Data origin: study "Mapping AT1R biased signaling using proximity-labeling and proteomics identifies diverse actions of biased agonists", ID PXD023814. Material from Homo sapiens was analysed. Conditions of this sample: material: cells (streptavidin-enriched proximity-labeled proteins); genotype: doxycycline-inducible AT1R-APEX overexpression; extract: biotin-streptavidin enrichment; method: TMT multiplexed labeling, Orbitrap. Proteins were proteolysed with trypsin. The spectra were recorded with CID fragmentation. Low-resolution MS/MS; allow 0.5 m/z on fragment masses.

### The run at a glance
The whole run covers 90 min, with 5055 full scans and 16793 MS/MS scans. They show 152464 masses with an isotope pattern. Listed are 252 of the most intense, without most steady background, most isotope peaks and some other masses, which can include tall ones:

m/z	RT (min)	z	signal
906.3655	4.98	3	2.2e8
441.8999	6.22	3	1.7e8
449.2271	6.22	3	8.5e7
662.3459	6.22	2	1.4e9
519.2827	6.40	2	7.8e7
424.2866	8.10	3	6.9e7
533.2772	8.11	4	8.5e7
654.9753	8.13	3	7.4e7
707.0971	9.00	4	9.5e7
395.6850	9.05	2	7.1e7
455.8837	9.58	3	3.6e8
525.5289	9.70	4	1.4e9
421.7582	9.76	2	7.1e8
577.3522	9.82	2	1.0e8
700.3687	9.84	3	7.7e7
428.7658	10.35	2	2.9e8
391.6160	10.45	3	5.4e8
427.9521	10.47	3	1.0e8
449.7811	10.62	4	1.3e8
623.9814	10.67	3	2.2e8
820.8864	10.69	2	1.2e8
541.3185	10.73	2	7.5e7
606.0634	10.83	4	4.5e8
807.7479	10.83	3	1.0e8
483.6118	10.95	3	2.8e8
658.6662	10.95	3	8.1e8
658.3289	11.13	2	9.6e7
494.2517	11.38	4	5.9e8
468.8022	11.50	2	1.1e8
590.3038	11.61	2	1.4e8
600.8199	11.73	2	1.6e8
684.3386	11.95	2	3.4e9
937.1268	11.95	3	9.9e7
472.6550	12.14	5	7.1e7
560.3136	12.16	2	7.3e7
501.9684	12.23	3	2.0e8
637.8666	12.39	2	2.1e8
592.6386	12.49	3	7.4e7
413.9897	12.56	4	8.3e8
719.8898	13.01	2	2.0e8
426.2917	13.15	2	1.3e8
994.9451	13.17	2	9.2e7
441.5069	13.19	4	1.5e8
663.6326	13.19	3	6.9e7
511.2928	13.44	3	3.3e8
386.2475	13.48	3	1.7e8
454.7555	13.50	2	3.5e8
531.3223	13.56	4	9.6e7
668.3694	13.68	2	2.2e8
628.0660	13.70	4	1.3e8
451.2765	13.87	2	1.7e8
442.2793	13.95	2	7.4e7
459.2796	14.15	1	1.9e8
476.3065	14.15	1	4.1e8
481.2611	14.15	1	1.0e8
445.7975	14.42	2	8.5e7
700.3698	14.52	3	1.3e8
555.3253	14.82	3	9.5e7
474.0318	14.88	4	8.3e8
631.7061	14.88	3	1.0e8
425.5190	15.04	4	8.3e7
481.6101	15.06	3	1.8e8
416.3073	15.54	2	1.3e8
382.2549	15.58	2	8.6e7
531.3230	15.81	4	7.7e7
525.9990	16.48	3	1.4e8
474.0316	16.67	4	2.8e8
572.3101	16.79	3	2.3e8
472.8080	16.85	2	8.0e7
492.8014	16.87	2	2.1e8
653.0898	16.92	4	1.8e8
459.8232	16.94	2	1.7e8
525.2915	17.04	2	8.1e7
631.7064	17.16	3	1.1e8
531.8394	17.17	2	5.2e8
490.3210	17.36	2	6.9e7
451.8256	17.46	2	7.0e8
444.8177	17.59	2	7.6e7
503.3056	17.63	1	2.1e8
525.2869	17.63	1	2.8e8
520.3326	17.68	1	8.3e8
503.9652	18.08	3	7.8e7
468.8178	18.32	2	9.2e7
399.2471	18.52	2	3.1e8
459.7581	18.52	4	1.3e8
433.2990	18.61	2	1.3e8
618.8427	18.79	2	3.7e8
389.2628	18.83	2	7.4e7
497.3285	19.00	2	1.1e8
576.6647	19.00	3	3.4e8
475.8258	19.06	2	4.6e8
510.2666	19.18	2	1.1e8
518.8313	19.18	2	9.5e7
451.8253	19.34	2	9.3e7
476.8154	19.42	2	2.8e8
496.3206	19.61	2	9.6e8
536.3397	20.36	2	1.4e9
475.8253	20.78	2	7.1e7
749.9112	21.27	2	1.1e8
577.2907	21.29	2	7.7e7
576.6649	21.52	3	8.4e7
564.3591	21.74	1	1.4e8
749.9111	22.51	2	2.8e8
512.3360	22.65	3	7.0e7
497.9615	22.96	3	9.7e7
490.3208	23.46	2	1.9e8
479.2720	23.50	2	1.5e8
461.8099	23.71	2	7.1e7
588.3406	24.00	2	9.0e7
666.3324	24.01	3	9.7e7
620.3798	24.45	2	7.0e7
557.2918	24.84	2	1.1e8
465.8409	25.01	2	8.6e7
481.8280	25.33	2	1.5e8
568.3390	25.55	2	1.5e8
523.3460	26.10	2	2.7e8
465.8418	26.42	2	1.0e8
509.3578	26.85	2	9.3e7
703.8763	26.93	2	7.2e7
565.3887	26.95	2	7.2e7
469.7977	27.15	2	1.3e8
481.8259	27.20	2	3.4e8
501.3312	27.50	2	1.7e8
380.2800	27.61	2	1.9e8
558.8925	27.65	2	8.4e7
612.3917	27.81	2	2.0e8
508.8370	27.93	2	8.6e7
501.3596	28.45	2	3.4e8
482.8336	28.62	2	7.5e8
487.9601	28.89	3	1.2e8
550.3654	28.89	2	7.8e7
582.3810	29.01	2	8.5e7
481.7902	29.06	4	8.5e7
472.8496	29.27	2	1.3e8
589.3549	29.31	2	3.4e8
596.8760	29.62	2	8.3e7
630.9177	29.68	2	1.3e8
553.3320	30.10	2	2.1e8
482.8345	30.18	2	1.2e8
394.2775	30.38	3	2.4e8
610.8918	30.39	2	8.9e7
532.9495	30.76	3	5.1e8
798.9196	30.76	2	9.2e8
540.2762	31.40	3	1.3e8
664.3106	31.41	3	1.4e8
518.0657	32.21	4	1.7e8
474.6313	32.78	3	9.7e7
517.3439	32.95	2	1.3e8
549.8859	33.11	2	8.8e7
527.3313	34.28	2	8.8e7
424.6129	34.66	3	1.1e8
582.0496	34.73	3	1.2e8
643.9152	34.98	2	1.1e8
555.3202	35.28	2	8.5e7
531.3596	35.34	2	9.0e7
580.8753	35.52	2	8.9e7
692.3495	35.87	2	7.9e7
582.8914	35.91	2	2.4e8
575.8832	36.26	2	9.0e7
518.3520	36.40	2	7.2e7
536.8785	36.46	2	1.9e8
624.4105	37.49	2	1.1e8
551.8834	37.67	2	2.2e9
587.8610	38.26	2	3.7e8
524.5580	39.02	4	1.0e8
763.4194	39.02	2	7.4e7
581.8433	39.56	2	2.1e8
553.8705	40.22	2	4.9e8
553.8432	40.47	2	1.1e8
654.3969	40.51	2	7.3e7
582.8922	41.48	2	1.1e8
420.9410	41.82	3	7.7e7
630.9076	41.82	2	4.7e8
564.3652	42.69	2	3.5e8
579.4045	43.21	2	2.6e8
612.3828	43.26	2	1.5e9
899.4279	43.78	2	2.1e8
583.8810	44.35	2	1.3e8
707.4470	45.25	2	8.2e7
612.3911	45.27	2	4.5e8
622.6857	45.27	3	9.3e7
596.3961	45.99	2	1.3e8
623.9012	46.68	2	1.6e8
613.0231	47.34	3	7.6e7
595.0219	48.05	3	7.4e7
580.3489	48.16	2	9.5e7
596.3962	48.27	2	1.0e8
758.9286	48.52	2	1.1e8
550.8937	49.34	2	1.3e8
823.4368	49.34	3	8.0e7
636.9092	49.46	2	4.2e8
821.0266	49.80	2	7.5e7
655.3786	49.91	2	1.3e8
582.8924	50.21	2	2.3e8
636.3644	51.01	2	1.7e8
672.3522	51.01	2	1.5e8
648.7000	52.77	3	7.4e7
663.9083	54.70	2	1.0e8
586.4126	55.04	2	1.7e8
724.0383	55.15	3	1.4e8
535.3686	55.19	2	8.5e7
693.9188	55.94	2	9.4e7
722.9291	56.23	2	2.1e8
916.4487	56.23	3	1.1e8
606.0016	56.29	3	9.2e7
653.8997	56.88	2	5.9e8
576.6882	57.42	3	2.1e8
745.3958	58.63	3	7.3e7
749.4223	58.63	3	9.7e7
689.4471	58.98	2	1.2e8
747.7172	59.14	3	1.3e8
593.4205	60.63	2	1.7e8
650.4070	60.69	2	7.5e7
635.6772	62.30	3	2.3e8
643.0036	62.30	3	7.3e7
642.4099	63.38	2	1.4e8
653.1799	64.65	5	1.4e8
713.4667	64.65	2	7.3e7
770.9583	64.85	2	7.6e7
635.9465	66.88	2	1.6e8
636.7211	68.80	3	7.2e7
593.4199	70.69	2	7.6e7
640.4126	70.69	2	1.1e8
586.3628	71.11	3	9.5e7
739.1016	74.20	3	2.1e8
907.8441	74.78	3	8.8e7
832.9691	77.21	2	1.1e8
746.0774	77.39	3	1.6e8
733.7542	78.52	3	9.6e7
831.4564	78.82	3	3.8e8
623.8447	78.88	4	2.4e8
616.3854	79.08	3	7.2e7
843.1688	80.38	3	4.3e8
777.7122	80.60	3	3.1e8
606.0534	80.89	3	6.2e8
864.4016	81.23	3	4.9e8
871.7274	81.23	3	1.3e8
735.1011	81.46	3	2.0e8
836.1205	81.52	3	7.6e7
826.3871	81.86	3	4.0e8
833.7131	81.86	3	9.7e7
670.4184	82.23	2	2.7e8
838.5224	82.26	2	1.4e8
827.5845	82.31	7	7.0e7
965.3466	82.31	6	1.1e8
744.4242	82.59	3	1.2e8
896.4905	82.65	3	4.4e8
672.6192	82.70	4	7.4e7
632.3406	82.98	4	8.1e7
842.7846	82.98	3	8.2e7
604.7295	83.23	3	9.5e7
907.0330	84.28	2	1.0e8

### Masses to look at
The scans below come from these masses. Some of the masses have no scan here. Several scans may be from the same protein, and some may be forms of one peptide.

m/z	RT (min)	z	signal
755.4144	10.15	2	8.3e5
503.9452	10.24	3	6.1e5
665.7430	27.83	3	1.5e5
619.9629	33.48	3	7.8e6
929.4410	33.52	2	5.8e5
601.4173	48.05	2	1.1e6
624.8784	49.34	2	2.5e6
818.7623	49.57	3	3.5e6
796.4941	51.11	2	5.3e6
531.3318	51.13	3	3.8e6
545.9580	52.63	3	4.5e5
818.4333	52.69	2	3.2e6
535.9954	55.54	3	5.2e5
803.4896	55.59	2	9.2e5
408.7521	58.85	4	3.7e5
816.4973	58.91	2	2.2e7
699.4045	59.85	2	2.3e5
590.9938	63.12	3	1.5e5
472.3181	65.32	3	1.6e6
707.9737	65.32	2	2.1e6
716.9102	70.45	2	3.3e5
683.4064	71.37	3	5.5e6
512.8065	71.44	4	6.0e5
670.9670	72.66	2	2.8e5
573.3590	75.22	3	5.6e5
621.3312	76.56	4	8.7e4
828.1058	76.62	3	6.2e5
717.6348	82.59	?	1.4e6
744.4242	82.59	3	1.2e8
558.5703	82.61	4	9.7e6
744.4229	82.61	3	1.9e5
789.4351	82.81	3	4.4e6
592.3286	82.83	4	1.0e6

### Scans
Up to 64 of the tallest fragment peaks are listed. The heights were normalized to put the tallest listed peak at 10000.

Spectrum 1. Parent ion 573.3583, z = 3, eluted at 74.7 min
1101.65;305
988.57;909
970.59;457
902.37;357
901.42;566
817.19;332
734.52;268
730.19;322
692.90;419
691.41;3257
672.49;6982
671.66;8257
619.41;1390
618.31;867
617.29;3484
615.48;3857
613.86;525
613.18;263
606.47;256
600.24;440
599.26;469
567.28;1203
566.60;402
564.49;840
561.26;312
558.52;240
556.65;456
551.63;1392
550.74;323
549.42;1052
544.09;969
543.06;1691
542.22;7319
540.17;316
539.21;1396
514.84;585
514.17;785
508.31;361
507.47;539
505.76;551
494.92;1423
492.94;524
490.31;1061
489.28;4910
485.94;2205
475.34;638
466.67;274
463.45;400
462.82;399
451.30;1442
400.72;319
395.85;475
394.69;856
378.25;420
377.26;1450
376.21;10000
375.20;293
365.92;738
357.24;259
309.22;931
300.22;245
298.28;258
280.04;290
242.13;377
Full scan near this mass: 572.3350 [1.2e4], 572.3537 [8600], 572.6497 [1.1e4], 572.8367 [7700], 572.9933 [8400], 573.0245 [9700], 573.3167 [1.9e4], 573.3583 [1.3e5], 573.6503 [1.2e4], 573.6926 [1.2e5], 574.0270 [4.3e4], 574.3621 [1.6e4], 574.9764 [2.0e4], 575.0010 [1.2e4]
Identified fragments:
- y_1 +K(tmt), 376.21
- y_2 +L, 489.28
- y_3 +Q, 617.29
- y_3^2+, 309.22
- b_4, 691.41
- b_5^2+ +P, 394.69
- b_6 +L, 901.42
- b_6^2+, 451.30
- b_7 +S, 988.57
- b_7^2+, 494.92
- b_8 +L, 1101.65
- b_8^2+, 551.63
- b_9^2+ +Q, 615.48
- b_10^2+ +L, 671.66
- b_7-H2O^2+, 485.94
- b_8-H2O^2+, 542.22
- p-H2O^3+, 567.28
- y_1 isotope, 377.26
- y_2 isotope, 490.31
- y_3 isotope, 618.31
- b_6 isotope, 902.37
Interpretation: (tmt)-SQVFPLSLQLK(tmt) (99%)

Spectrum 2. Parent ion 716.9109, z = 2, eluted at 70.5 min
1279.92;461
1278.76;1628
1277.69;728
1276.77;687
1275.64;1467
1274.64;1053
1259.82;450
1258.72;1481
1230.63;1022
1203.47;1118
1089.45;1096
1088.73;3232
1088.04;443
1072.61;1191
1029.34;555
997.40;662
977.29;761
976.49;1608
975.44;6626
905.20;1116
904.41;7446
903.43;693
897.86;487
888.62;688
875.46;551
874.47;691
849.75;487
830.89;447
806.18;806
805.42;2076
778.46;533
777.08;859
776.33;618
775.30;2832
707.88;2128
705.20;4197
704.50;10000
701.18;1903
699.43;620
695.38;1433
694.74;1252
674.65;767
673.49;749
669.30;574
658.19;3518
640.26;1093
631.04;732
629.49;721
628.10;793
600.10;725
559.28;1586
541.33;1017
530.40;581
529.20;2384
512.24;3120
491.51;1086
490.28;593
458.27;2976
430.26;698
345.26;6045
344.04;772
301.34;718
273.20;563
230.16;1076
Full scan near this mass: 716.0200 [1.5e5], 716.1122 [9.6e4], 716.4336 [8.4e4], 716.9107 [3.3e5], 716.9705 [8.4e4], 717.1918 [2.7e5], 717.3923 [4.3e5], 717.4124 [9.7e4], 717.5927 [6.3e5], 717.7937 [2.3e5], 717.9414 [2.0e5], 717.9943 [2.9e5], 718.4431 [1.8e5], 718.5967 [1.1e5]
Identified fragments:
- y_4, 529.20
- y_6 +FV, 775.30
- y_7 +V, 874.47
- y_8 +T, 975.44
- y_9 +I, 1088.73
- b_1 +(tmt)-D, 345.26
- b_2 +I, 458.27
- b_3 +T, 559.28
- b_4 +V, 658.19
- b_5 +F, 805.42
- b_6 +V, 904.41
- b_8 +PA, 1072.61
- b_9 +W, 1258.72
- y_2-NH3, 344.04
- y_4-NH3, 512.24
- b_3-H2O, 541.33
- b_4-H2O, 640.26
- a_2, 430.26
- a_9, 1230.63
- p-H2O^2+, 707.88
- y_6 isotope, 776.33
- y_8 isotope, 976.49
- b_9 isotope, 1259.82
Interpretation: (tmt)-DITVFVPAWR (99%)

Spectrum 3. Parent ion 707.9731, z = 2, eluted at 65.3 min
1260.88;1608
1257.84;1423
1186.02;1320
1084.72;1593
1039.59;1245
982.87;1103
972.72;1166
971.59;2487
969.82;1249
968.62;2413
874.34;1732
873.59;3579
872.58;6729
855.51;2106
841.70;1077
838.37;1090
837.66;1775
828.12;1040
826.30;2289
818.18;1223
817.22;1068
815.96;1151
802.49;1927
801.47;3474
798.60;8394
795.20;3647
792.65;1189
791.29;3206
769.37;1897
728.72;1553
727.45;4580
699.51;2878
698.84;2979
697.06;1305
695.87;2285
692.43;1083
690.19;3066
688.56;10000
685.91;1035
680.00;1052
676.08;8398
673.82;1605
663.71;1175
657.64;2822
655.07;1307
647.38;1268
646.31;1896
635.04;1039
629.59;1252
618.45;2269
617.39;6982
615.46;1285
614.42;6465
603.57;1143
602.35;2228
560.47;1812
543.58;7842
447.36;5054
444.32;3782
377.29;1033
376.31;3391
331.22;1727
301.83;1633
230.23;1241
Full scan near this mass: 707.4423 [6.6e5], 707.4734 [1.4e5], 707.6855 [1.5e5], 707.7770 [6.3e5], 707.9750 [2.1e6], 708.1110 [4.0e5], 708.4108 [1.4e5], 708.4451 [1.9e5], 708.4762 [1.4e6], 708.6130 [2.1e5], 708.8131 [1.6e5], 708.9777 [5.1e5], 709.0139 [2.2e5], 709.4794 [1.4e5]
Identified fragments:
- y_1 +K(tmt), 376.31
- y_2 +A, 447.36
- y_3 +L, 560.47
- y_4 +G, 617.39
- y_5 +A, 688.56
- y_6 +L, 801.47
- y_7 +A, 872.58
- y_8 +V, 971.59
- y_9 +L, 1084.72
- b_1 +(tmt)-T, 331.22
- b_2 +L, 444.32
- b_4 +VA, 614.42
- b_5 +L, 727.45
- b_6 +A, 798.60
- b_7 +G, 855.51
- b_8 +L, 968.62
- b_9 +A, 1039.59
- p-H2O^2+, 698.84
- y_1 isotope, 377.29
- b_4 isotope, 615.46
- y_4 isotope, 618.45
- y_6 isotope, 802.49
- y_7 isotope, 873.59
- y_8 isotope, 972.72
Interpretation: (tmt)-TLVALAGLAK(tmt) (99%)

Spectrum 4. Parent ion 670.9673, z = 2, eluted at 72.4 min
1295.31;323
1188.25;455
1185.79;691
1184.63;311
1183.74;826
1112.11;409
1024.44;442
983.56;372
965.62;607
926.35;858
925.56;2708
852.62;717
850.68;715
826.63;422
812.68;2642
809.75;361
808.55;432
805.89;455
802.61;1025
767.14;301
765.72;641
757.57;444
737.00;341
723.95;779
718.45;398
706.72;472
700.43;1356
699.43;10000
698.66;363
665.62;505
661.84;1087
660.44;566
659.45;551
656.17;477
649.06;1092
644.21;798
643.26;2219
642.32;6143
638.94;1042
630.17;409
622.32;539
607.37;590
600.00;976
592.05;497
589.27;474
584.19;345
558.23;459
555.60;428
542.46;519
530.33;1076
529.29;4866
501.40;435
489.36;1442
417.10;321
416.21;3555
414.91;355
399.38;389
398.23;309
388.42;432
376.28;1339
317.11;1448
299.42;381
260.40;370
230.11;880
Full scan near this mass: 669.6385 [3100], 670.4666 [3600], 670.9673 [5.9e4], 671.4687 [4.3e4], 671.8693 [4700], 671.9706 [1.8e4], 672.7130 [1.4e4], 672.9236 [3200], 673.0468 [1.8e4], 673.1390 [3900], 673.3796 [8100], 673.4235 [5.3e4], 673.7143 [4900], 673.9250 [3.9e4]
Identified fragments:
- y_1 +K(tmt), 376.28
- y_2 +L, 489.36
- y_4 +PI, 699.43
- y_5 +L, 812.68
- y_6 +I, 925.56
- b_1 +(tmt)-S, 317.11
- b_2 +V, 416.21
- b_3 +I, 529.29
- b_4 +L, 642.32
- b_6 +PI, 852.62
- b_7 +L, 965.62
- b_2-H2O, 398.23
- a_3, 501.40
- p-H2O^2+, 661.84
- b_2 isotope, 417.10
- b_3 isotope, 530.33
- b_4 isotope, 643.26
- y_4 isotope, 700.43
Interpretation: (tmt)-SVILPILK(tmt) (99%)

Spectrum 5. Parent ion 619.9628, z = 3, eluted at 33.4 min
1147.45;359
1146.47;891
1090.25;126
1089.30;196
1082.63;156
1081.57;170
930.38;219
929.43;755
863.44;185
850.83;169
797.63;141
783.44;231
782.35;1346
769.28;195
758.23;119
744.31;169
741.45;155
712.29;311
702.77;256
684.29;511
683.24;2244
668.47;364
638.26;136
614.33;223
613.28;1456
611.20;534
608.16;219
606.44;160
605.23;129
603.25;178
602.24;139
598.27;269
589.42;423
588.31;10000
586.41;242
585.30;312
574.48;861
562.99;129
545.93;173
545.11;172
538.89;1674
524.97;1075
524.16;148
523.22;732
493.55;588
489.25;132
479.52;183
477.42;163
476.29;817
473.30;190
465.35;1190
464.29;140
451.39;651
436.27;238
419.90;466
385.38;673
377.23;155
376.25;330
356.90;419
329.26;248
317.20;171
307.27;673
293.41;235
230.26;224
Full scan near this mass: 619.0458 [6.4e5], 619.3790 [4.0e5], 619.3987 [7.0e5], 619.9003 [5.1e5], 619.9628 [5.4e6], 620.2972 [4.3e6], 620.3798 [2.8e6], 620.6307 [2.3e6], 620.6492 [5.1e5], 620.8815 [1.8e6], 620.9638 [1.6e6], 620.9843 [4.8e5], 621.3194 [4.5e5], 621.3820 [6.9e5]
Identified fragments:
- y_3 +TC(cam)R, 436.27
- y_4 +S, 523.22
- y_5 +C(cam), 683.24
- y_6 +V, 782.35
- y_9 +GC(cam)F, 1146.47
- b_1 +(tmt)-V, 329.26
- b_2 +F, 476.29
- b_3 +H, 613.28
- b_3^2+, 307.27
- b_4^2+ +V, 356.90
- b_5^2+ +G, 385.38
- b_7^2+ +C(cam)F, 538.89
- b_8^2+ +V, 588.31
- b_9^2+ +C(cam), 668.47
- a_3, 585.30
- y_7^2+ or b_6^2+, 465.35
- b_2 isotope, 477.42
- y_4 isotope, 524.16
- b_3 isotope, 614.33
- y_5 isotope, 684.29
- y_6 isotope, 783.44
- y_9 isotope, 1147.45
Interpretation: (tmt)-VFHVGC(cam)FVC(cam)STC(cam)R (99%)

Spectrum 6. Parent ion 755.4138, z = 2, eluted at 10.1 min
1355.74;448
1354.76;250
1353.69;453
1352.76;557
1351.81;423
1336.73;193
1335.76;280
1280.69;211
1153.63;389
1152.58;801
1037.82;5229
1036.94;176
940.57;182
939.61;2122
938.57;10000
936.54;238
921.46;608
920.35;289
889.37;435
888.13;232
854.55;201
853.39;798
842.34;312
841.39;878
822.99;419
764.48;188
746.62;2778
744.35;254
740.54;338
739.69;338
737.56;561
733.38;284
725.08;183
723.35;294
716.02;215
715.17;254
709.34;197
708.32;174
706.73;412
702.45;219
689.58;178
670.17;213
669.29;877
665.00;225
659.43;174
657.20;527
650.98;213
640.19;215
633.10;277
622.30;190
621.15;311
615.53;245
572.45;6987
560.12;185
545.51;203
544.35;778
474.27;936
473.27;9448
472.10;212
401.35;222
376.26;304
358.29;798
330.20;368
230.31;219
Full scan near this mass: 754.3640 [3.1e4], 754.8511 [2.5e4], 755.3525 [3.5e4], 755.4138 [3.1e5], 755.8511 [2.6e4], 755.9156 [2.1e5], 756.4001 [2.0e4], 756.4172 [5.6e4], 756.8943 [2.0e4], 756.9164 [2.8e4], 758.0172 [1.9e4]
Identified fragments:
- y_7, 744.35
- y_8 +P, 841.39
- y_9 +P, 938.57
- y_10 +V, 1037.82
- y_11 +D, 1152.58
- b_1 +(tmt)-Q, 358.29
- b_3 +DV, 572.45
- b_4 +P, 669.29
- b_6 +PS, 853.39
- b_11, 1335.76
- y_9-H2O, 920.35
- y_9-NH3, 921.46
- a_1, 330.20
- a_3, 544.35
- y_4 or b_2, 473.27
- p-H2O^2+, 746.62
- b_4 isotope, 670.17
- y_8 isotope, 842.34
- b_6 isotope, 854.55
- y_9 isotope, 939.61
- y_11 isotope, 1153.63
- b_11 isotope, 1336.73
Interpretation: (tmt)-QDVPPSPSQVAR (99%)

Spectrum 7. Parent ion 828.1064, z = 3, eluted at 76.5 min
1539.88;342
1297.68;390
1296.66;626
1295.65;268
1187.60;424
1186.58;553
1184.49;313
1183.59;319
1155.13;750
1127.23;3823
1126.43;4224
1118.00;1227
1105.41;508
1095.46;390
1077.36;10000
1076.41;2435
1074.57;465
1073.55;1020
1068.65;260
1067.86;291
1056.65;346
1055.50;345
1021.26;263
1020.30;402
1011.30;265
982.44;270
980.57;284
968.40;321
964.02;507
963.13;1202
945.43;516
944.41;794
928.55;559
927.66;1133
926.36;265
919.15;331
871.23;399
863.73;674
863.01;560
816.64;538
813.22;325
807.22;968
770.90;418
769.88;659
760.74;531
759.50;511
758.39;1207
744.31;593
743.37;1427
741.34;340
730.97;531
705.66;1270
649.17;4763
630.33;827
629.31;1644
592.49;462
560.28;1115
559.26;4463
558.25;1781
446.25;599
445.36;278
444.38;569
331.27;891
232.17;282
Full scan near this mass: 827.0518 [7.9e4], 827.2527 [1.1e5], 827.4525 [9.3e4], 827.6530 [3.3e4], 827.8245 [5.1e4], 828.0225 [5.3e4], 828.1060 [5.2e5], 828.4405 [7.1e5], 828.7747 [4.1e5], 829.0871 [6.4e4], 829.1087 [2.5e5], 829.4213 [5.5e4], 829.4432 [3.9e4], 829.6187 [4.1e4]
Identified fragments:
- y_2 +GR, 232.17
- y_3 +V, 331.27
- y_4 +L, 444.38
- y_5 +N, 558.25
- y_6 +A, 629.31
- y_7 +E, 758.39
- y_9 +DA, 944.41
- y_10 +E, 1073.55
- y_11 +L, 1186.58
- b_2 +(tmt)-SE, 446.25
- b_3 +I, 559.26
- b_5 +PS, 743.37
- b_7 +PQ, 968.40
- b_8 +S, 1055.50
- b_9 +Q, 1183.59
- b_10 +L, 1296.66
- b_10^2+, 649.17
- b_12^2+ +LE, 769.88
- b_14^2+ +DA, 863.01
- b_15^2+ +E, 927.66
- b_16^2+ +A, 963.13
- b_18^2+ +NL, 1076.41
- b_19^2+ +V, 1126.43
- y_7-NH3, 741.34
- y_9-H2O, 926.36
- b_11^2+ or y_13-H2O^2+, 705.66
- b_3 isotope, 560.28
- y_6 isotope, 630.33
- b_5 isotope, 744.31
- y_7 isotope, 759.50
- y_9 isotope, 945.43
- y_11 isotope, 1187.60
- b_10 isotope, 1297.68
Interpretation: (tmt)-SEIPSPQSQLLEDAEANLVGR (99%)

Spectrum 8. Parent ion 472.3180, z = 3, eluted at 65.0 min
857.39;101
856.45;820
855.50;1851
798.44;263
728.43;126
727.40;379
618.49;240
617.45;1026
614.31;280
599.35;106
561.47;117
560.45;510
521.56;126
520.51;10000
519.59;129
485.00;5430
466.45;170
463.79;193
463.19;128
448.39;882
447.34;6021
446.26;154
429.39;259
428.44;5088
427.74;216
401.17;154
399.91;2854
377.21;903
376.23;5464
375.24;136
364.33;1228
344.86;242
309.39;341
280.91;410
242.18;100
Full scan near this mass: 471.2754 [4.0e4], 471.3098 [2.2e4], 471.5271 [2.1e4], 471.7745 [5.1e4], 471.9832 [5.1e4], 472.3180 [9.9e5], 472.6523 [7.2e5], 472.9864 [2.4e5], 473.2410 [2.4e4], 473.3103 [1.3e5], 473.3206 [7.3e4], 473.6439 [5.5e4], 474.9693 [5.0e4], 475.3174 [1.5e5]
Same neutral mass as scan 3, at another charge and at about the same time. Recurring here: scan 3's b_4, b_5, b_6, b_7, y_1, y_2, y_3 and y_4.
Identified fragments:
- y_1 +K(tmt), 376.23
- y_2 +A, 447.34
- y_3 +L, 560.45
- y_3^2+, 280.91
- y_4 +G, 617.45
- y_4^2+, 309.39
- y_5^2+ +A, 344.86
- b_4, 614.31
- b_5 +L, 727.40
- b_5^2+, 364.33
- b_6 +A, 798.44
- b_6^2+, 399.91
- b_7 +G, 855.50
- b_7^2+, 428.44
- b_8^2+ +L, 485.00
- b_9^2+ +A, 520.51
- y_1 isotope, 377.21
- y_2 isotope, 448.39
- y_3 isotope, 561.47
- y_4 isotope, 618.49
- b_5 isotope, 728.43
- b_7 isotope, 856.45
Interpretation: (tmt)-TLVALAGLAK(tmt) (99%)

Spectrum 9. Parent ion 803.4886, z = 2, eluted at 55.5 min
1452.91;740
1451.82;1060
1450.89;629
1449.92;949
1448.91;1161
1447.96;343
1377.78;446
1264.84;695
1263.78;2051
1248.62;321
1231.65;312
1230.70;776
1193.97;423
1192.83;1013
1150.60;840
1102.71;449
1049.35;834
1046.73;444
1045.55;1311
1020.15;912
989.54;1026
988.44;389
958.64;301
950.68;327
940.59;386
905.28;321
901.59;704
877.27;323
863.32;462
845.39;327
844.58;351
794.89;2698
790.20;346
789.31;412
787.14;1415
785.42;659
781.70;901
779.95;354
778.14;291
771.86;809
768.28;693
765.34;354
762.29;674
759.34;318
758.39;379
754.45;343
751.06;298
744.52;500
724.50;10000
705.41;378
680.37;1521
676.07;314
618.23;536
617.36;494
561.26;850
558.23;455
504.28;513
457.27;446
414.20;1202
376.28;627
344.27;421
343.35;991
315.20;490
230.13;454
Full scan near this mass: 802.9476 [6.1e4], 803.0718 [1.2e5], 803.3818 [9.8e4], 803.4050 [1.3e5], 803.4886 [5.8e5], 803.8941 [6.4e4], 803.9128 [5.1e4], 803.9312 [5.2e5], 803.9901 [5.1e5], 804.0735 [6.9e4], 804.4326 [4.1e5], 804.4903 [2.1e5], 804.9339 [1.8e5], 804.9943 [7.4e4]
Identified fragments:
- y_1 +K(tmt), 376.28
- y_2 +Q, 504.28
- y_3 +L, 617.36
- y_6 +GGL, 844.58
- y_7 +G, 901.59
- y_8 +S, 988.44
- y_9 +G, 1045.55
- y_10 +F, 1192.83
- y_11 +A, 1263.78
- b_1 +(tmt)-I, 343.35
- b_2 +A, 414.20
- b_3 +F, 561.26
- b_4 +G, 618.23
- b_5 +S, 705.41
- b_6 +G, 762.29
- b_9 +GGL, 989.54
- b_10 +L, 1102.71
- b_11 +Q, 1230.70
- b_6-H2O, 744.52
- a_1, 315.20
- y_9 isotope, 1046.73
- y_10 isotope, 1193.97
- b_11 isotope, 1231.65
- y_11 isotope, 1264.84
Interpretation: (tmt)-IAFGSGGGLLQK(tmt) (99%)

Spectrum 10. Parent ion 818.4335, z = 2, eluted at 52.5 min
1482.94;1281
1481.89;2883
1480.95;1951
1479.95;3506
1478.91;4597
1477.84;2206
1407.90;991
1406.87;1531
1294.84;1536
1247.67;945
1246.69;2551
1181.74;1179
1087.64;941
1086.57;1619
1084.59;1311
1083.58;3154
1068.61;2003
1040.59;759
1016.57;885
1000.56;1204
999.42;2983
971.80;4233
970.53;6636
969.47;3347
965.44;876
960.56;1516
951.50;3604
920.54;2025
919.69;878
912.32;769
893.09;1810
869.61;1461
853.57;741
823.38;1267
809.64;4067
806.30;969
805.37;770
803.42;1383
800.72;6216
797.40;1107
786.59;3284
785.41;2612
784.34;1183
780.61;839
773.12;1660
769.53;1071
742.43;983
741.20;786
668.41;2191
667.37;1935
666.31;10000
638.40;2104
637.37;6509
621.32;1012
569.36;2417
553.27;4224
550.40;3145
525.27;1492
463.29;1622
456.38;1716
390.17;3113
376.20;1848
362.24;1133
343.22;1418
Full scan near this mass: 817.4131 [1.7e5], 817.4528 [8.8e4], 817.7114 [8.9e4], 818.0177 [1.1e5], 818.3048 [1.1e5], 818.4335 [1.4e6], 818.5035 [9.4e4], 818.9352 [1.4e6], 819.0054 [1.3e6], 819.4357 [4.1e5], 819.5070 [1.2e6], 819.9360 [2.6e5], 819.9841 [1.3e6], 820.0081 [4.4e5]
Identified fragments:
- y_1 +K(tmt), 376.20
- y_2 +S, 463.29
- y_3 +S, 550.40
- y_4 +S, 637.37
- y_5 +W, 823.38
- y_6 +F, 970.53
- y_7 +L, 1083.58
- y_8 +Y, 1246.69
- b_1 +(tmt)-C(cam), 390.17
- b_2 +Y, 553.27
- b_3 +L, 666.31
- b_5 +FW, 999.42
- b_6 +S, 1086.57
- y_5-H2O, 805.37
- b_6-H2O, 1068.61
- a_1, 362.24
- a_2, 525.27
- a_4, 785.41
- p-H2O^2+, 809.64
- b_3 isotope, 667.37
- b_5 isotope, 1000.56
- y_7 isotope, 1084.59
- b_6 isotope, 1087.64
- y_8 isotope, 1247.67
Interpretation: (tmt)-C(cam)YLFWSSSK(tmt) (99%)

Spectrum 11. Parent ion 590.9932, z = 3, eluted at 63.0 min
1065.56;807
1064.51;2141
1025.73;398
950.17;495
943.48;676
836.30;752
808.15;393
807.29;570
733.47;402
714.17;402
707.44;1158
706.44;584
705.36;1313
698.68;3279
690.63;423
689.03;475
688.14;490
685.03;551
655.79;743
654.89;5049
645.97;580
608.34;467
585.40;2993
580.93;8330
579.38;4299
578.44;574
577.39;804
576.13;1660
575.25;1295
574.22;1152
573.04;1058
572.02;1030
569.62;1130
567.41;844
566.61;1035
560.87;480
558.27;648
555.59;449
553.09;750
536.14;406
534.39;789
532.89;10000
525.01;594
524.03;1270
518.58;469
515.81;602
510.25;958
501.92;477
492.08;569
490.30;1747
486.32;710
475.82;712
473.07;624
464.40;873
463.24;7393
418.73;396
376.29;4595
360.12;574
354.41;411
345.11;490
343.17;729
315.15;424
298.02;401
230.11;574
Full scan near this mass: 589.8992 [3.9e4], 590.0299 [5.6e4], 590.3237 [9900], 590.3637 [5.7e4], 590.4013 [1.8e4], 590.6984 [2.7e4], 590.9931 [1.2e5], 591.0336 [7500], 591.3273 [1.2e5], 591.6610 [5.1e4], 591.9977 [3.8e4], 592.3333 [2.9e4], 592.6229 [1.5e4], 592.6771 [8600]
Identified fragments:
- y_1 +K(tmt), 376.29
- y_2 +S, 463.24
- y_4 +IM, 707.44
- b_1 +(tmt)-I, 343.17
- b_2 +F, 490.30
- b_3 +S, 577.39
- b_4 +Q, 705.36
- b_5^2+ +M, 418.73
- b_6^2+ +N, 475.82
- b_7 +N, 1064.51
- b_7^2+, 532.89
- b_9^2+ +IM, 654.89
- b_10^2+ +S, 698.68
- b_7-H2O^2+, 524.03
- a_1, 315.15
- y_2 isotope, 464.40
- b_4 isotope, 706.44
- b_7 isotope, 1065.56
Interpretation: (tmt)-IFSQMNNIMSK(tmt) (99%)

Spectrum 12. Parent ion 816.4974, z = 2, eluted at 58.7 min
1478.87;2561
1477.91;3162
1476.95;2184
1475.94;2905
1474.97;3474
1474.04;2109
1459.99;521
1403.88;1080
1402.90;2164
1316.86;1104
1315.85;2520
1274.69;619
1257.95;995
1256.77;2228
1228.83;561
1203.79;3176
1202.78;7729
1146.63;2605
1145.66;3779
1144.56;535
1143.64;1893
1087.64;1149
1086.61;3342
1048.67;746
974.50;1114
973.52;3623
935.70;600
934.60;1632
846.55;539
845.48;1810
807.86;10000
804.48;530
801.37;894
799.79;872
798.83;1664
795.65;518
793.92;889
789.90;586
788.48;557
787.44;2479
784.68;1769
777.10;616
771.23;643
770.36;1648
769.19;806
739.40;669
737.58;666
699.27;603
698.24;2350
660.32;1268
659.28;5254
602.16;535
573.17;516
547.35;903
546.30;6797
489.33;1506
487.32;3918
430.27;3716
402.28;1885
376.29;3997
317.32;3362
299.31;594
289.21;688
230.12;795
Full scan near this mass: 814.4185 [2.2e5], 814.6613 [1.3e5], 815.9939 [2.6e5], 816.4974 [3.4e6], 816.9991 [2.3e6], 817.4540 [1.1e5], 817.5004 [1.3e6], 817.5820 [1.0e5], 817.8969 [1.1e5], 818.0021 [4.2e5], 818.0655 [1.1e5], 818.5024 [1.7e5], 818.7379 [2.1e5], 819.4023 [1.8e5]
Identified fragments:
- y_1 +K(tmt), 376.29
- y_2 +L, 489.33
- y_3 +G, 546.30
- y_4 +L, 659.28
- y_5 +Q, 787.44
- y_6 +F, 934.60
- y_7 +N, 1048.67
- y_8 +P, 1145.66
- y_9 +G, 1202.78
- y_9^2+, 602.16
- y_10 +I, 1315.85
- b_1 +(tmt)-S, 317.32
- b_2 +I, 430.27
- b_3 +G, 487.32
- b_5 +PN, 698.24
- b_6 +F, 845.48
- b_7 +Q, 973.52
- b_8 +L, 1086.61
- b_9 +G, 1143.64
- b_10 +L, 1256.77
- y_5-NH3, 770.36
- a_1, 289.21
- a_2, 402.28
- a_10, 1228.83
- p-H2O^2+, 807.86
- y_3 isotope, 547.35
- y_4 isotope, 660.32
- b_5 isotope, 699.27
- y_5-NH3 isotope, 771.23
- y_5 isotope, 788.48
- b_6 isotope, 846.55
- y_6 isotope, 935.70
- b_7 isotope, 974.50
- b_8 isotope, 1087.64
- b_9 isotope, 1144.56
- y_8 isotope, 1146.63
- y_9 isotope, 1203.79
- b_10 isotope, 1257.95
- y_10 isotope, 1316.86
Interpretation: (tmt)-SIGPNFQLGLK(tmt) (99%)

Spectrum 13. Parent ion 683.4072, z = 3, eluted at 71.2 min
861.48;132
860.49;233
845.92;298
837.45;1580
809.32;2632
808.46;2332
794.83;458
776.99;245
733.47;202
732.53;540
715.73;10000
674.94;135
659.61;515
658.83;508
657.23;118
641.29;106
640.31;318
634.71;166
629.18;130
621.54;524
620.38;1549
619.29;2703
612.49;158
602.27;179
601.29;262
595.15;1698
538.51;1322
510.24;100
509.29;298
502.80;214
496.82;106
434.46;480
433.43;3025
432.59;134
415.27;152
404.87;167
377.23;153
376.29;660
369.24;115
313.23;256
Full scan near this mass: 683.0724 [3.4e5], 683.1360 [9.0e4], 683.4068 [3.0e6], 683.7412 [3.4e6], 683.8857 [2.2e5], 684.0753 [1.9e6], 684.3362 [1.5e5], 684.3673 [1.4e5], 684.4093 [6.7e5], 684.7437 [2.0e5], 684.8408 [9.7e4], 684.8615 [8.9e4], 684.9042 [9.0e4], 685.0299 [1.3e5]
Identified fragments:
- y_1 +K(tmt), 376.29
- y_2 +G, 433.43
- y_3 +W, 619.29
- y_4 +L, 732.53
- y_5 +Q, 860.49
- y_14^2+, 845.92
- b_4, 640.31
- b_8^2+, 502.80
- b_9^2+ +A, 538.51
- b_10^2+ +L, 595.15
- b_11^2+ +Q, 658.83
- b_12^2+ +L, 715.73
- y_3-H2O, 601.29
- b_3-NH3, 509.29
- b_6 or b_13^2+, 808.46
- b_14^2+ or y_14-NH3^2+, 837.45
- y_1 isotope, 377.23
- y_2 isotope, 434.46
- b_3-NH3 isotope, 510.24
- b_4 isotope, 641.29
- y_4 isotope, 733.47
- y_5 isotope, 861.48
Interpretation: (tmt)-QAPNPAPVALQLWGK(tmt) (99%)

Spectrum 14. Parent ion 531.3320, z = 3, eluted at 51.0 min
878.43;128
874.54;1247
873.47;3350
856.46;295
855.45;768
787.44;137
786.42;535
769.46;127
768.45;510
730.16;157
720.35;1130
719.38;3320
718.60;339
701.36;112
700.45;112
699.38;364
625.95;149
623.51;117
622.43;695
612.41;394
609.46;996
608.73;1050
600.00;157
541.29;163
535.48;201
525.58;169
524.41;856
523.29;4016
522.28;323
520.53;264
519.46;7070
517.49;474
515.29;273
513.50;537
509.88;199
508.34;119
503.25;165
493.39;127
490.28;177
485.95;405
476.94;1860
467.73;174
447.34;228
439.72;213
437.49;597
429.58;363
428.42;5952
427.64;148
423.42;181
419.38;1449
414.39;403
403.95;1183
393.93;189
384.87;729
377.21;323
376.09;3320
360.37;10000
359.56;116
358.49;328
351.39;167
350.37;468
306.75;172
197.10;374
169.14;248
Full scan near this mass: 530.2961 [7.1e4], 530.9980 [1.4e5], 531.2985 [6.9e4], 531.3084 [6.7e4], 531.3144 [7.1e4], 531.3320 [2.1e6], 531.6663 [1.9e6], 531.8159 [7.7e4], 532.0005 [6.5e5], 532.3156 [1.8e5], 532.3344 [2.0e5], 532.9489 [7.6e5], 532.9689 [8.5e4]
Identified fragments:
- y_1 +K(tmt), 376.09
- y_2 +F, 523.29
- y_3 +V, 622.43
- y_4 +P, 719.38
- y_4^2+, 360.37
- y_5^2+ +S, 403.95
- y_6^2+ +S, 447.34
- b_4, 612.41
- b_5 +S, 699.38
- b_5^2+, 350.37
- b_6 +S, 786.42
- b_7 +S, 873.47
- b_8^2+ +P, 485.95
- b_9^2+ +V, 535.48
- b_10^2+ +F, 608.73
- b_6-H2O, 768.45
- b_7-H2O, 855.45
- b_8-H2O^2+, 476.94
- b_7-H2O^2+ or b_2, 428.42
- y_1 isotope, 377.21
- y_2 isotope, 524.41
- y_3 isotope, 623.51
- b_5 isotope, 700.45
- y_4 isotope, 720.35
- b_6-H2O isotope, 769.46
- b_6 isotope, 787.44
- b_7-H2O isotope, 856.46
- b_7 isotope, 874.54
Interpretation: (tmt)-VVLASSSPVFK(tmt) (99%)

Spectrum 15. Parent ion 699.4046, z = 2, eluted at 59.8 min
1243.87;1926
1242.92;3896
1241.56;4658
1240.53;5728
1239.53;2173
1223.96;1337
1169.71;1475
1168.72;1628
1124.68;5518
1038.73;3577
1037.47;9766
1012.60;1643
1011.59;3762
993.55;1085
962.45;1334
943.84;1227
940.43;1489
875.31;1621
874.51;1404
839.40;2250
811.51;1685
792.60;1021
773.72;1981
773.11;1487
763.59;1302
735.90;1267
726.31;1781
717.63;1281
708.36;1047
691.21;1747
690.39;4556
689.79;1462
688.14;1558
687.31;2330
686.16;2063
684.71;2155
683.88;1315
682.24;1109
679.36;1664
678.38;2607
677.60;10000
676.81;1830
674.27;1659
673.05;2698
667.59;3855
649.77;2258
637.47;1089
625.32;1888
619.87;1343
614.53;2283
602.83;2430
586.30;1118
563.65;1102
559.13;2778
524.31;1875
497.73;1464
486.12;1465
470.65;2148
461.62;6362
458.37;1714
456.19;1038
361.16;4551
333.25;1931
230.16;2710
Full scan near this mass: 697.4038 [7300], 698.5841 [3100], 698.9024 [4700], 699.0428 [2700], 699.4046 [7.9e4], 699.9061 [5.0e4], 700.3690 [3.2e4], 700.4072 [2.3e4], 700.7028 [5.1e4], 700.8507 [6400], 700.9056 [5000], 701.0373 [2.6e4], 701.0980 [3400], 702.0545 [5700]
Identified fragments:
- y_4, 458.37
- y_5 +T, 559.13
- y_8 +TTL, 874.51
- y_9 +Y, 1037.47
- b_1 +(tmt)-M, 361.16
- b_2 +Y, 524.31
- b_3 +T, 625.32
- b_4 +T, 726.31
- b_5 +L, 839.40
- b_6 +T, 940.43
- b_7 +A, 1011.59
- b_8 +L, 1124.68
- b_4-H2O, 708.36
- b_7-H2O, 993.55
- a_1, 333.25
- p-H2O^2+, 690.39
- b_7 isotope, 1012.60
Interpretation: (tmt)-MYTTLTALVR (99%)

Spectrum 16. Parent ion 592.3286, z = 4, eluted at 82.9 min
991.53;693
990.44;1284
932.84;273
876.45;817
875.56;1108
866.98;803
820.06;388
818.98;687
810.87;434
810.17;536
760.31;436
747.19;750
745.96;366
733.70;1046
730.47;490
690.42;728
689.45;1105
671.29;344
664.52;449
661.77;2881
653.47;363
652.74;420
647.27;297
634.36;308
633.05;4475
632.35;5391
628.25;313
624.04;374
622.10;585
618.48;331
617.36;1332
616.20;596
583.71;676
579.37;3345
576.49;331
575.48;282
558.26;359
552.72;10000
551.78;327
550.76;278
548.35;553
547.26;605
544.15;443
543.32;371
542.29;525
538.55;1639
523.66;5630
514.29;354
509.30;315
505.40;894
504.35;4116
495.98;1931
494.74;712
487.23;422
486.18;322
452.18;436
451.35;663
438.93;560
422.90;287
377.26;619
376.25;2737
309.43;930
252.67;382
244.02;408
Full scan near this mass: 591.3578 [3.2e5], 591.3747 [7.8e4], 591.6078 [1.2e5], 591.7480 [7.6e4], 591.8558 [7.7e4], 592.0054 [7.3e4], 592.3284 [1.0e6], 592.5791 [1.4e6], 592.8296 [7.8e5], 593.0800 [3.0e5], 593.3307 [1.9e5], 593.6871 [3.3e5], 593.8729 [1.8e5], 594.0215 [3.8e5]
Against scan 9, this peptide measures about 760.32 Da heavier. Recurring here: that scan's y_1, y_2 and y_3.
Identified fragments:
- y_1 +K(tmt), 376.25
- y_2 +Q, 504.35
- y_3 +L, 617.36
- y_3^2+, 309.43
- y_4 +L, 730.47
- y_9^2+, 523.66
- y_11^2+ +AF, 632.35
- y_13^2+ +NI, 745.96
- y_15^2+ +IE, 866.98
- b_2 +(tmt)-MW, 547.26
- b_3 +S, 634.36
- b_6 +IEN, 990.44
- b_6^2+, 495.98
- b_9^2+ +IAF, 661.77
- b_11^2+ +GS, 733.70
- b_15^2+, 875.56
- y_2-NH3, 487.23
- y_1 isotope, 377.26
- y_2 isotope, 505.40
- y_3 isotope, 618.48
- b_6 isotope, 991.53
Interpretation: (tmt)-MWSIENIAFGSGGGLLQK(tmt) (99%)

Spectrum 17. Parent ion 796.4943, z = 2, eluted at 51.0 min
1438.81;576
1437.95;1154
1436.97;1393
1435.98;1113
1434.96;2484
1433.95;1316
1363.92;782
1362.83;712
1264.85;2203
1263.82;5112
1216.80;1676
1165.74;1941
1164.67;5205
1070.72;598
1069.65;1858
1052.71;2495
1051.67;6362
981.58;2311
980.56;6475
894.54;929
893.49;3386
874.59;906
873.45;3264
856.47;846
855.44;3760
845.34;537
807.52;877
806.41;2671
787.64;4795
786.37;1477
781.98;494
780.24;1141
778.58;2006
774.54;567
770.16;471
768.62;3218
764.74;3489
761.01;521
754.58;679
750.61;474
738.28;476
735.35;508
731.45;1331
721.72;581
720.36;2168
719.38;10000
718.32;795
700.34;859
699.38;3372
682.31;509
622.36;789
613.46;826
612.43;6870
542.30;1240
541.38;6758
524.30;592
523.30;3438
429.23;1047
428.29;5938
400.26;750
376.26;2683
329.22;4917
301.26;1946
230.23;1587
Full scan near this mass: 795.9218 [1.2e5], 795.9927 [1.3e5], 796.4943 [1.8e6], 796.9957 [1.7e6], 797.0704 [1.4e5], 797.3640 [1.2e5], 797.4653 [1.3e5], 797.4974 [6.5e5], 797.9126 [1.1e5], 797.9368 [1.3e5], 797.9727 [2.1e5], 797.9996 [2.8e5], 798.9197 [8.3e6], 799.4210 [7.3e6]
Same neutral mass as scan 14, in a different charge state and at about the same time. Shared peaks include scan 14's b_4, b_5, b_6, b_7, y_1, y_2, y_3 and y_4.
Identified fragments:
- y_1 +K(tmt), 376.26
- y_2 +F, 523.30
- y_3 +V, 622.36
- y_4 +P, 719.38
- y_5 +S, 806.41
- y_6 +S, 893.49
- y_7 +S, 980.56
- y_8 +A, 1051.67
- y_9 +L, 1164.67
- y_10 +V, 1263.82
- b_1 +(tmt)-V, 329.22
- b_2 +V, 428.29
- b_3 +L, 541.38
- b_4 +A, 612.43
- b_5 +S, 699.38
- b_6 +S, 786.37
- b_7 +S, 873.45
- b_9 +PV, 1069.65
- b_10 +F, 1216.80
- b_7-H2O, 855.44
- a_1, 301.26
- a_2, 400.26
- p-H2O^2+, 787.64
- b_2 isotope, 429.23
- y_2 isotope, 524.30
- b_3 isotope, 542.30
- b_4 isotope, 613.46
- b_5 isotope, 700.34
- y_4 isotope, 720.36
- y_5 isotope, 807.52
- b_7-H2O isotope, 856.47
- b_7 isotope, 874.59
- y_6 isotope, 894.54
- y_7 isotope, 981.58
- y_8 isotope, 1052.71
- b_9 isotope, 1070.72
- y_9 isotope, 1165.74
- y_10 isotope, 1264.85
Interpretation: (tmt)-VVLASSSPVFK(tmt) (99%)

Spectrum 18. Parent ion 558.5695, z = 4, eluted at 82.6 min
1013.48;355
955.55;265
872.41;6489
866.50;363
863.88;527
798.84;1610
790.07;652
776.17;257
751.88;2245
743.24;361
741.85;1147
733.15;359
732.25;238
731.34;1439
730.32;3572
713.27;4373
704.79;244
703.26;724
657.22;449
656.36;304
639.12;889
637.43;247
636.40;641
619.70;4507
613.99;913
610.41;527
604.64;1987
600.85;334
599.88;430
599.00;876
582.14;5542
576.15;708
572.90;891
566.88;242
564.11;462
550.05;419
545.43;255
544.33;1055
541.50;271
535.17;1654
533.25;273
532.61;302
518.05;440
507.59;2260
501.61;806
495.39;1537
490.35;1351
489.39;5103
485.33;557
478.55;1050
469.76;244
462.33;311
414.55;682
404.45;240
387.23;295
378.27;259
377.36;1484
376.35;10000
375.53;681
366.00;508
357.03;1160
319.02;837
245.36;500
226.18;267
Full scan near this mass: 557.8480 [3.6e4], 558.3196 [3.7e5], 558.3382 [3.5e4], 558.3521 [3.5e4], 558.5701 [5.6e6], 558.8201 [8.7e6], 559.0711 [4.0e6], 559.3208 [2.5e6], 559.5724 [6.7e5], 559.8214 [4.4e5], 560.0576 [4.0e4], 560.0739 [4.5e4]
Identified fragments:
- y_1 +K(tmt), 376.35
- y_2 +I, 489.39
- y_3 +F, 636.40
- y_3^2+, 319.02
- y_7^2+, 518.05
- y_8^2+ +E, 582.14
- y_9^2+ +L, 639.12
- y_11^2+ +PQ, 751.88
- b_3 +(tmt)-SLN, 544.33
- b_4 +W, 730.32
- b_6 +PQ, 955.55
- b_6^2+, 478.55
- b_7^2+ +L, 535.17
- b_9^2+ +EN, 656.36
- b_10^2+ +I, 713.27
- b_11^2+ +G, 741.85
- b_12^2+ +N, 798.84
- b_13^2+ +F, 872.41
- y_1 isotope, 377.36
- y_2 isotope, 490.35
- b_3 isotope, 545.43
- y_3 isotope, 637.43
- b_4 isotope, 731.34
Interpretation: (tmt)-SLNWPQLENIGNFIK(tmt) (99%)

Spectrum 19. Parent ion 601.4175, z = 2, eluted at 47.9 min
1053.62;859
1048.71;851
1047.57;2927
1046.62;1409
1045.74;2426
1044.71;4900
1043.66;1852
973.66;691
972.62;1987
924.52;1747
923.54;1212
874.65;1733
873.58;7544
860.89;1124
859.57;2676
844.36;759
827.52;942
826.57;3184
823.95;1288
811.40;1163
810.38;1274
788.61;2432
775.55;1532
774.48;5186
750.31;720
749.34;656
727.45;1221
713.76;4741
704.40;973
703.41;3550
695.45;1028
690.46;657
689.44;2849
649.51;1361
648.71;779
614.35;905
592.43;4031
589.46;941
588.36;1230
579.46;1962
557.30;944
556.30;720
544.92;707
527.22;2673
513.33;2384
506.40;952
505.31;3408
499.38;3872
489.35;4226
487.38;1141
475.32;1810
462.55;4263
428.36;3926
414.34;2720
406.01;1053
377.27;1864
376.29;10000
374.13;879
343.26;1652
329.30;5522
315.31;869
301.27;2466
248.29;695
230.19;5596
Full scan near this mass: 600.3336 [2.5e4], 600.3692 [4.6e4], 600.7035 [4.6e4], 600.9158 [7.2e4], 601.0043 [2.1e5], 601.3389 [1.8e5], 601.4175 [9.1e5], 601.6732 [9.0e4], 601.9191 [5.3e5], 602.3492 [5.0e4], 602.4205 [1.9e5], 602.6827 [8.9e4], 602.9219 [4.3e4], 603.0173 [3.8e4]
Identified fragments:
- y_1 +K(tmt), 376.29
- y_2 +V, 475.32
- y_3 +L, 588.36
- y_4 +T, 689.44
- y_5 +V, 788.61
- y_6 +A, 859.57
- b_1 +(tmt)-L, 343.26
- b_2 +A, 414.34
- b_3 +V, 513.33
- b_4 +T, 614.35
- b_5 +L, 727.45
- b_6 +V, 826.57
- a_1, 315.31
- p-H2O^2+, 592.43
- y_1 isotope, 377.27
- y_4 isotope, 690.46
- b_6 isotope, 827.52
Interpretation: (tmt)-LAVTLVK(tmt) (90%)

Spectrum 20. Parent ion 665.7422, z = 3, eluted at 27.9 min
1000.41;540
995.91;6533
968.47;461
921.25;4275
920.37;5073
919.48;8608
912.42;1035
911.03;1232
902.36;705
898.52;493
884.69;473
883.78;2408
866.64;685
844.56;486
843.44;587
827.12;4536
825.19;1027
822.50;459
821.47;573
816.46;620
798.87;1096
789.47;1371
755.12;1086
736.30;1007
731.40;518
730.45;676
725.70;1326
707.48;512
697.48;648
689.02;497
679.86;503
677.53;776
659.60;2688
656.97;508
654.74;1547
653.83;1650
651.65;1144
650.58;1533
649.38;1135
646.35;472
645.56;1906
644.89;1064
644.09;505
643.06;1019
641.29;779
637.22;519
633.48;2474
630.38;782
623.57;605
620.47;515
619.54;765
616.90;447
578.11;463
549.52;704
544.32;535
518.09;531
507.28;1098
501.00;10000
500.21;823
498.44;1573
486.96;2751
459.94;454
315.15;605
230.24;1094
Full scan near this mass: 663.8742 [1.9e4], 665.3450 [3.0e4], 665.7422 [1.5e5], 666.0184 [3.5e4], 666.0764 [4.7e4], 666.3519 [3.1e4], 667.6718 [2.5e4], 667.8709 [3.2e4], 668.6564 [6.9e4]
Identified fragments:
- y_6, 659.60
- y_7 +A, 730.45
- y_9 +PA, 898.52
- y_10 +P, 995.91
- y_10^2+, 498.44
- y_13^2+ +GVK(tmt), 755.12
- y_14^2+ +S, 798.87
- y_15^2+ +G, 827.12
- b_6^2+, 501.00
- b_9^2+ +PPA, 633.48
- b_11^2+ +AL, 725.70
- b_13^2+ +QA, 825.19
- b_15^2+ +TA, 911.03
- b_12^2+ or y_14-H2O^2+, 789.47
Interpretation: (tmt)-IGSGVK(tmt)PPAALQATAR (99%)

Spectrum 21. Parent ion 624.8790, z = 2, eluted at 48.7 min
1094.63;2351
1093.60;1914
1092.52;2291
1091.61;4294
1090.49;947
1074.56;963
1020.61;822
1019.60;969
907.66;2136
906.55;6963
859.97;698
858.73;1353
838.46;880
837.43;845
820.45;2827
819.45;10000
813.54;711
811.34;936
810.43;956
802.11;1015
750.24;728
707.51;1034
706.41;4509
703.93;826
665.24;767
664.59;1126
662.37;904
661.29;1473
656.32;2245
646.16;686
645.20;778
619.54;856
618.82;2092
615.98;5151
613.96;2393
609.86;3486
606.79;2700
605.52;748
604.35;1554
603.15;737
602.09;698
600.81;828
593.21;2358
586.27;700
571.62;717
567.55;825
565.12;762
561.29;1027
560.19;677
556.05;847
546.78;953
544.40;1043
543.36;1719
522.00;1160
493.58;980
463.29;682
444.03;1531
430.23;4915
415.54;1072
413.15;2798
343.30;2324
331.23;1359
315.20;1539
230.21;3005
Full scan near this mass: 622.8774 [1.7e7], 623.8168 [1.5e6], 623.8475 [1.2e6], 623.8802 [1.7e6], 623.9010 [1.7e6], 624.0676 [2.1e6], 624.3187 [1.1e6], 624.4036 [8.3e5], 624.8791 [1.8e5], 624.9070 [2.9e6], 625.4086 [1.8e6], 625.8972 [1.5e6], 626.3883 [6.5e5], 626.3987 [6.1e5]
Identified fragments:
- y_5, 543.36
- y_6 +L, 656.32
- y_7 +Y, 819.45
- y_8 +S, 906.55
- b_1 +(tmt)-L, 343.30
- b_3 +SY, 593.21
- b_4 +L, 706.41
- b_8, 1074.56
- a_1 or y_3-H2O, 315.20
- y_4 or b_2, 430.23
- p-H2O^2+, 615.98
- b_4 isotope, 707.51
- y_7 isotope, 820.45
- y_8 isotope, 907.66
Interpretation: (tmt)-LSYLLPSAR (99%)

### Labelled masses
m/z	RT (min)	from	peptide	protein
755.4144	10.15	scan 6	(tmt)-QDVPPSPSQVAR	PARD3
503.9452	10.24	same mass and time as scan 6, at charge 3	(tmt)-QDVPPSPSQVAR	PARD3
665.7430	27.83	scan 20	(tmt)-IGSGVK(tmt)PPAALQATAR	GBF1
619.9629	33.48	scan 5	(tmt)-VFHVGC(cam)FVC(cam)STC(cam)R	TRIP6
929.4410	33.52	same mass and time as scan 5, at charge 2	(tmt)-VFHVGC(cam)FVC(cam)STC(cam)R	TRIP6
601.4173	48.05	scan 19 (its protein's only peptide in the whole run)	(tmt)-LAVTLVK(tmt)	CTNS (rests on one peptide)
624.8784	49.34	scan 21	(tmt)-LSYLLPSAR	BIRC6
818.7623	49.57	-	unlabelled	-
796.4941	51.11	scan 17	(tmt)-VVLASSSPVFK(tmt)	KEAP1
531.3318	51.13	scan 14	(tmt)-VVLASSSPVFK(tmt)	KEAP1
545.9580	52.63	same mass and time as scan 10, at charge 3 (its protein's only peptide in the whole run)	(tmt)-C(cam)YLFWSSSK(tmt)	SCARB1 (or a close relative) (rests on one peptide)
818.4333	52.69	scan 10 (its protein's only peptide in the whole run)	(tmt)-C(cam)YLFWSSSK(tmt)	SCARB1 (or a close relative) (rests on one peptide)
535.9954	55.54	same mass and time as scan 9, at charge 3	(tmt)-IAFGSGGGLLQK(tmt)	NAMPT
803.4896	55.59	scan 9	(tmt)-IAFGSGGGLLQK(tmt)	NAMPT
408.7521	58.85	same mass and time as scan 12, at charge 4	(tmt)-SIGPNFQLGLK(tmt)	CNN3
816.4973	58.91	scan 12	(tmt)-SIGPNFQLGLK(tmt)	CNN3
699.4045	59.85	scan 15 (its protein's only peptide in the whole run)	(tmt)-MYTTLTALVR	FANCI (rests on one peptide)
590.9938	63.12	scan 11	(tmt)-IFSQMNNIMSK(tmt)	BIRC6
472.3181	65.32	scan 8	(tmt)-TLVALAGLAK(tmt)	CNN3
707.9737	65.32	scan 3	(tmt)-TLVALAGLAK(tmt)	CNN3
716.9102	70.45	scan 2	(tmt)-DITVFVPAWR	ZC3H12B (or a close relative)
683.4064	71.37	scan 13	(tmt)-QAPNPAPVALQLWGK(tmt)	SH3BP4
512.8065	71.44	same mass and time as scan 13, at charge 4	(tmt)-QAPNPAPVALQLWGK(tmt)	SH3BP4
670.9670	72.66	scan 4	(tmt)-SVILPILK(tmt)	SESTD1
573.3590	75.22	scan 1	(tmt)-SQVFPLSLQLK(tmt)	PLXND1
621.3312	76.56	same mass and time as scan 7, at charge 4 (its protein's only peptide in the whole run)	(tmt)-SEIPSPQSQLLEDAEANLVGR	PPP1R9A (rests on one peptide)
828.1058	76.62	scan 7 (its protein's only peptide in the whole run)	(tmt)-SEIPSPQSQLLEDAEANLVGR	PPP1R9A (rests on one peptide)
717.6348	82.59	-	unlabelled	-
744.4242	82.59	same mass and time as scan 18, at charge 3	(tmt)-SLNWPQLENIGNFIK(tmt)	CNN3
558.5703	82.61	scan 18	(tmt)-SLNWPQLENIGNFIK(tmt)	CNN3
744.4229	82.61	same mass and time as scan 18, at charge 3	(tmt)-SLNWPQLENIGNFIK(tmt)	CNN3
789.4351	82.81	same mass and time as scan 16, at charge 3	(tmt)-MWSIENIAFGSGGGLLQK(tmt)	NAMPT
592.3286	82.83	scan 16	(tmt)-MWSIENIAFGSGGGLLQK(tmt)	NAMPT

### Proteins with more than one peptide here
- Scans 3, 8, 12 and 18: 3 peptides of Calponin-3 (CNN3, Q15417). These scans cover residues 43-53, 77-91 and 121-130 of its 329 residues.
- Scans 9 and 16: 2 peptides of Nicotinamide phosphoribosyltransferase (NAMPT, P43490). These scans cover residues 372-389 of its 491 residues.
- Scans 11 and 21: 2 peptides of Dual E2 ubiquitin-conjugating enzyme/E3 ubiquitin-protein ligase BIRC6 (BIRC6, Q9NR09). These scans cover residues 259-267 and 645-655 of its 4857 residues.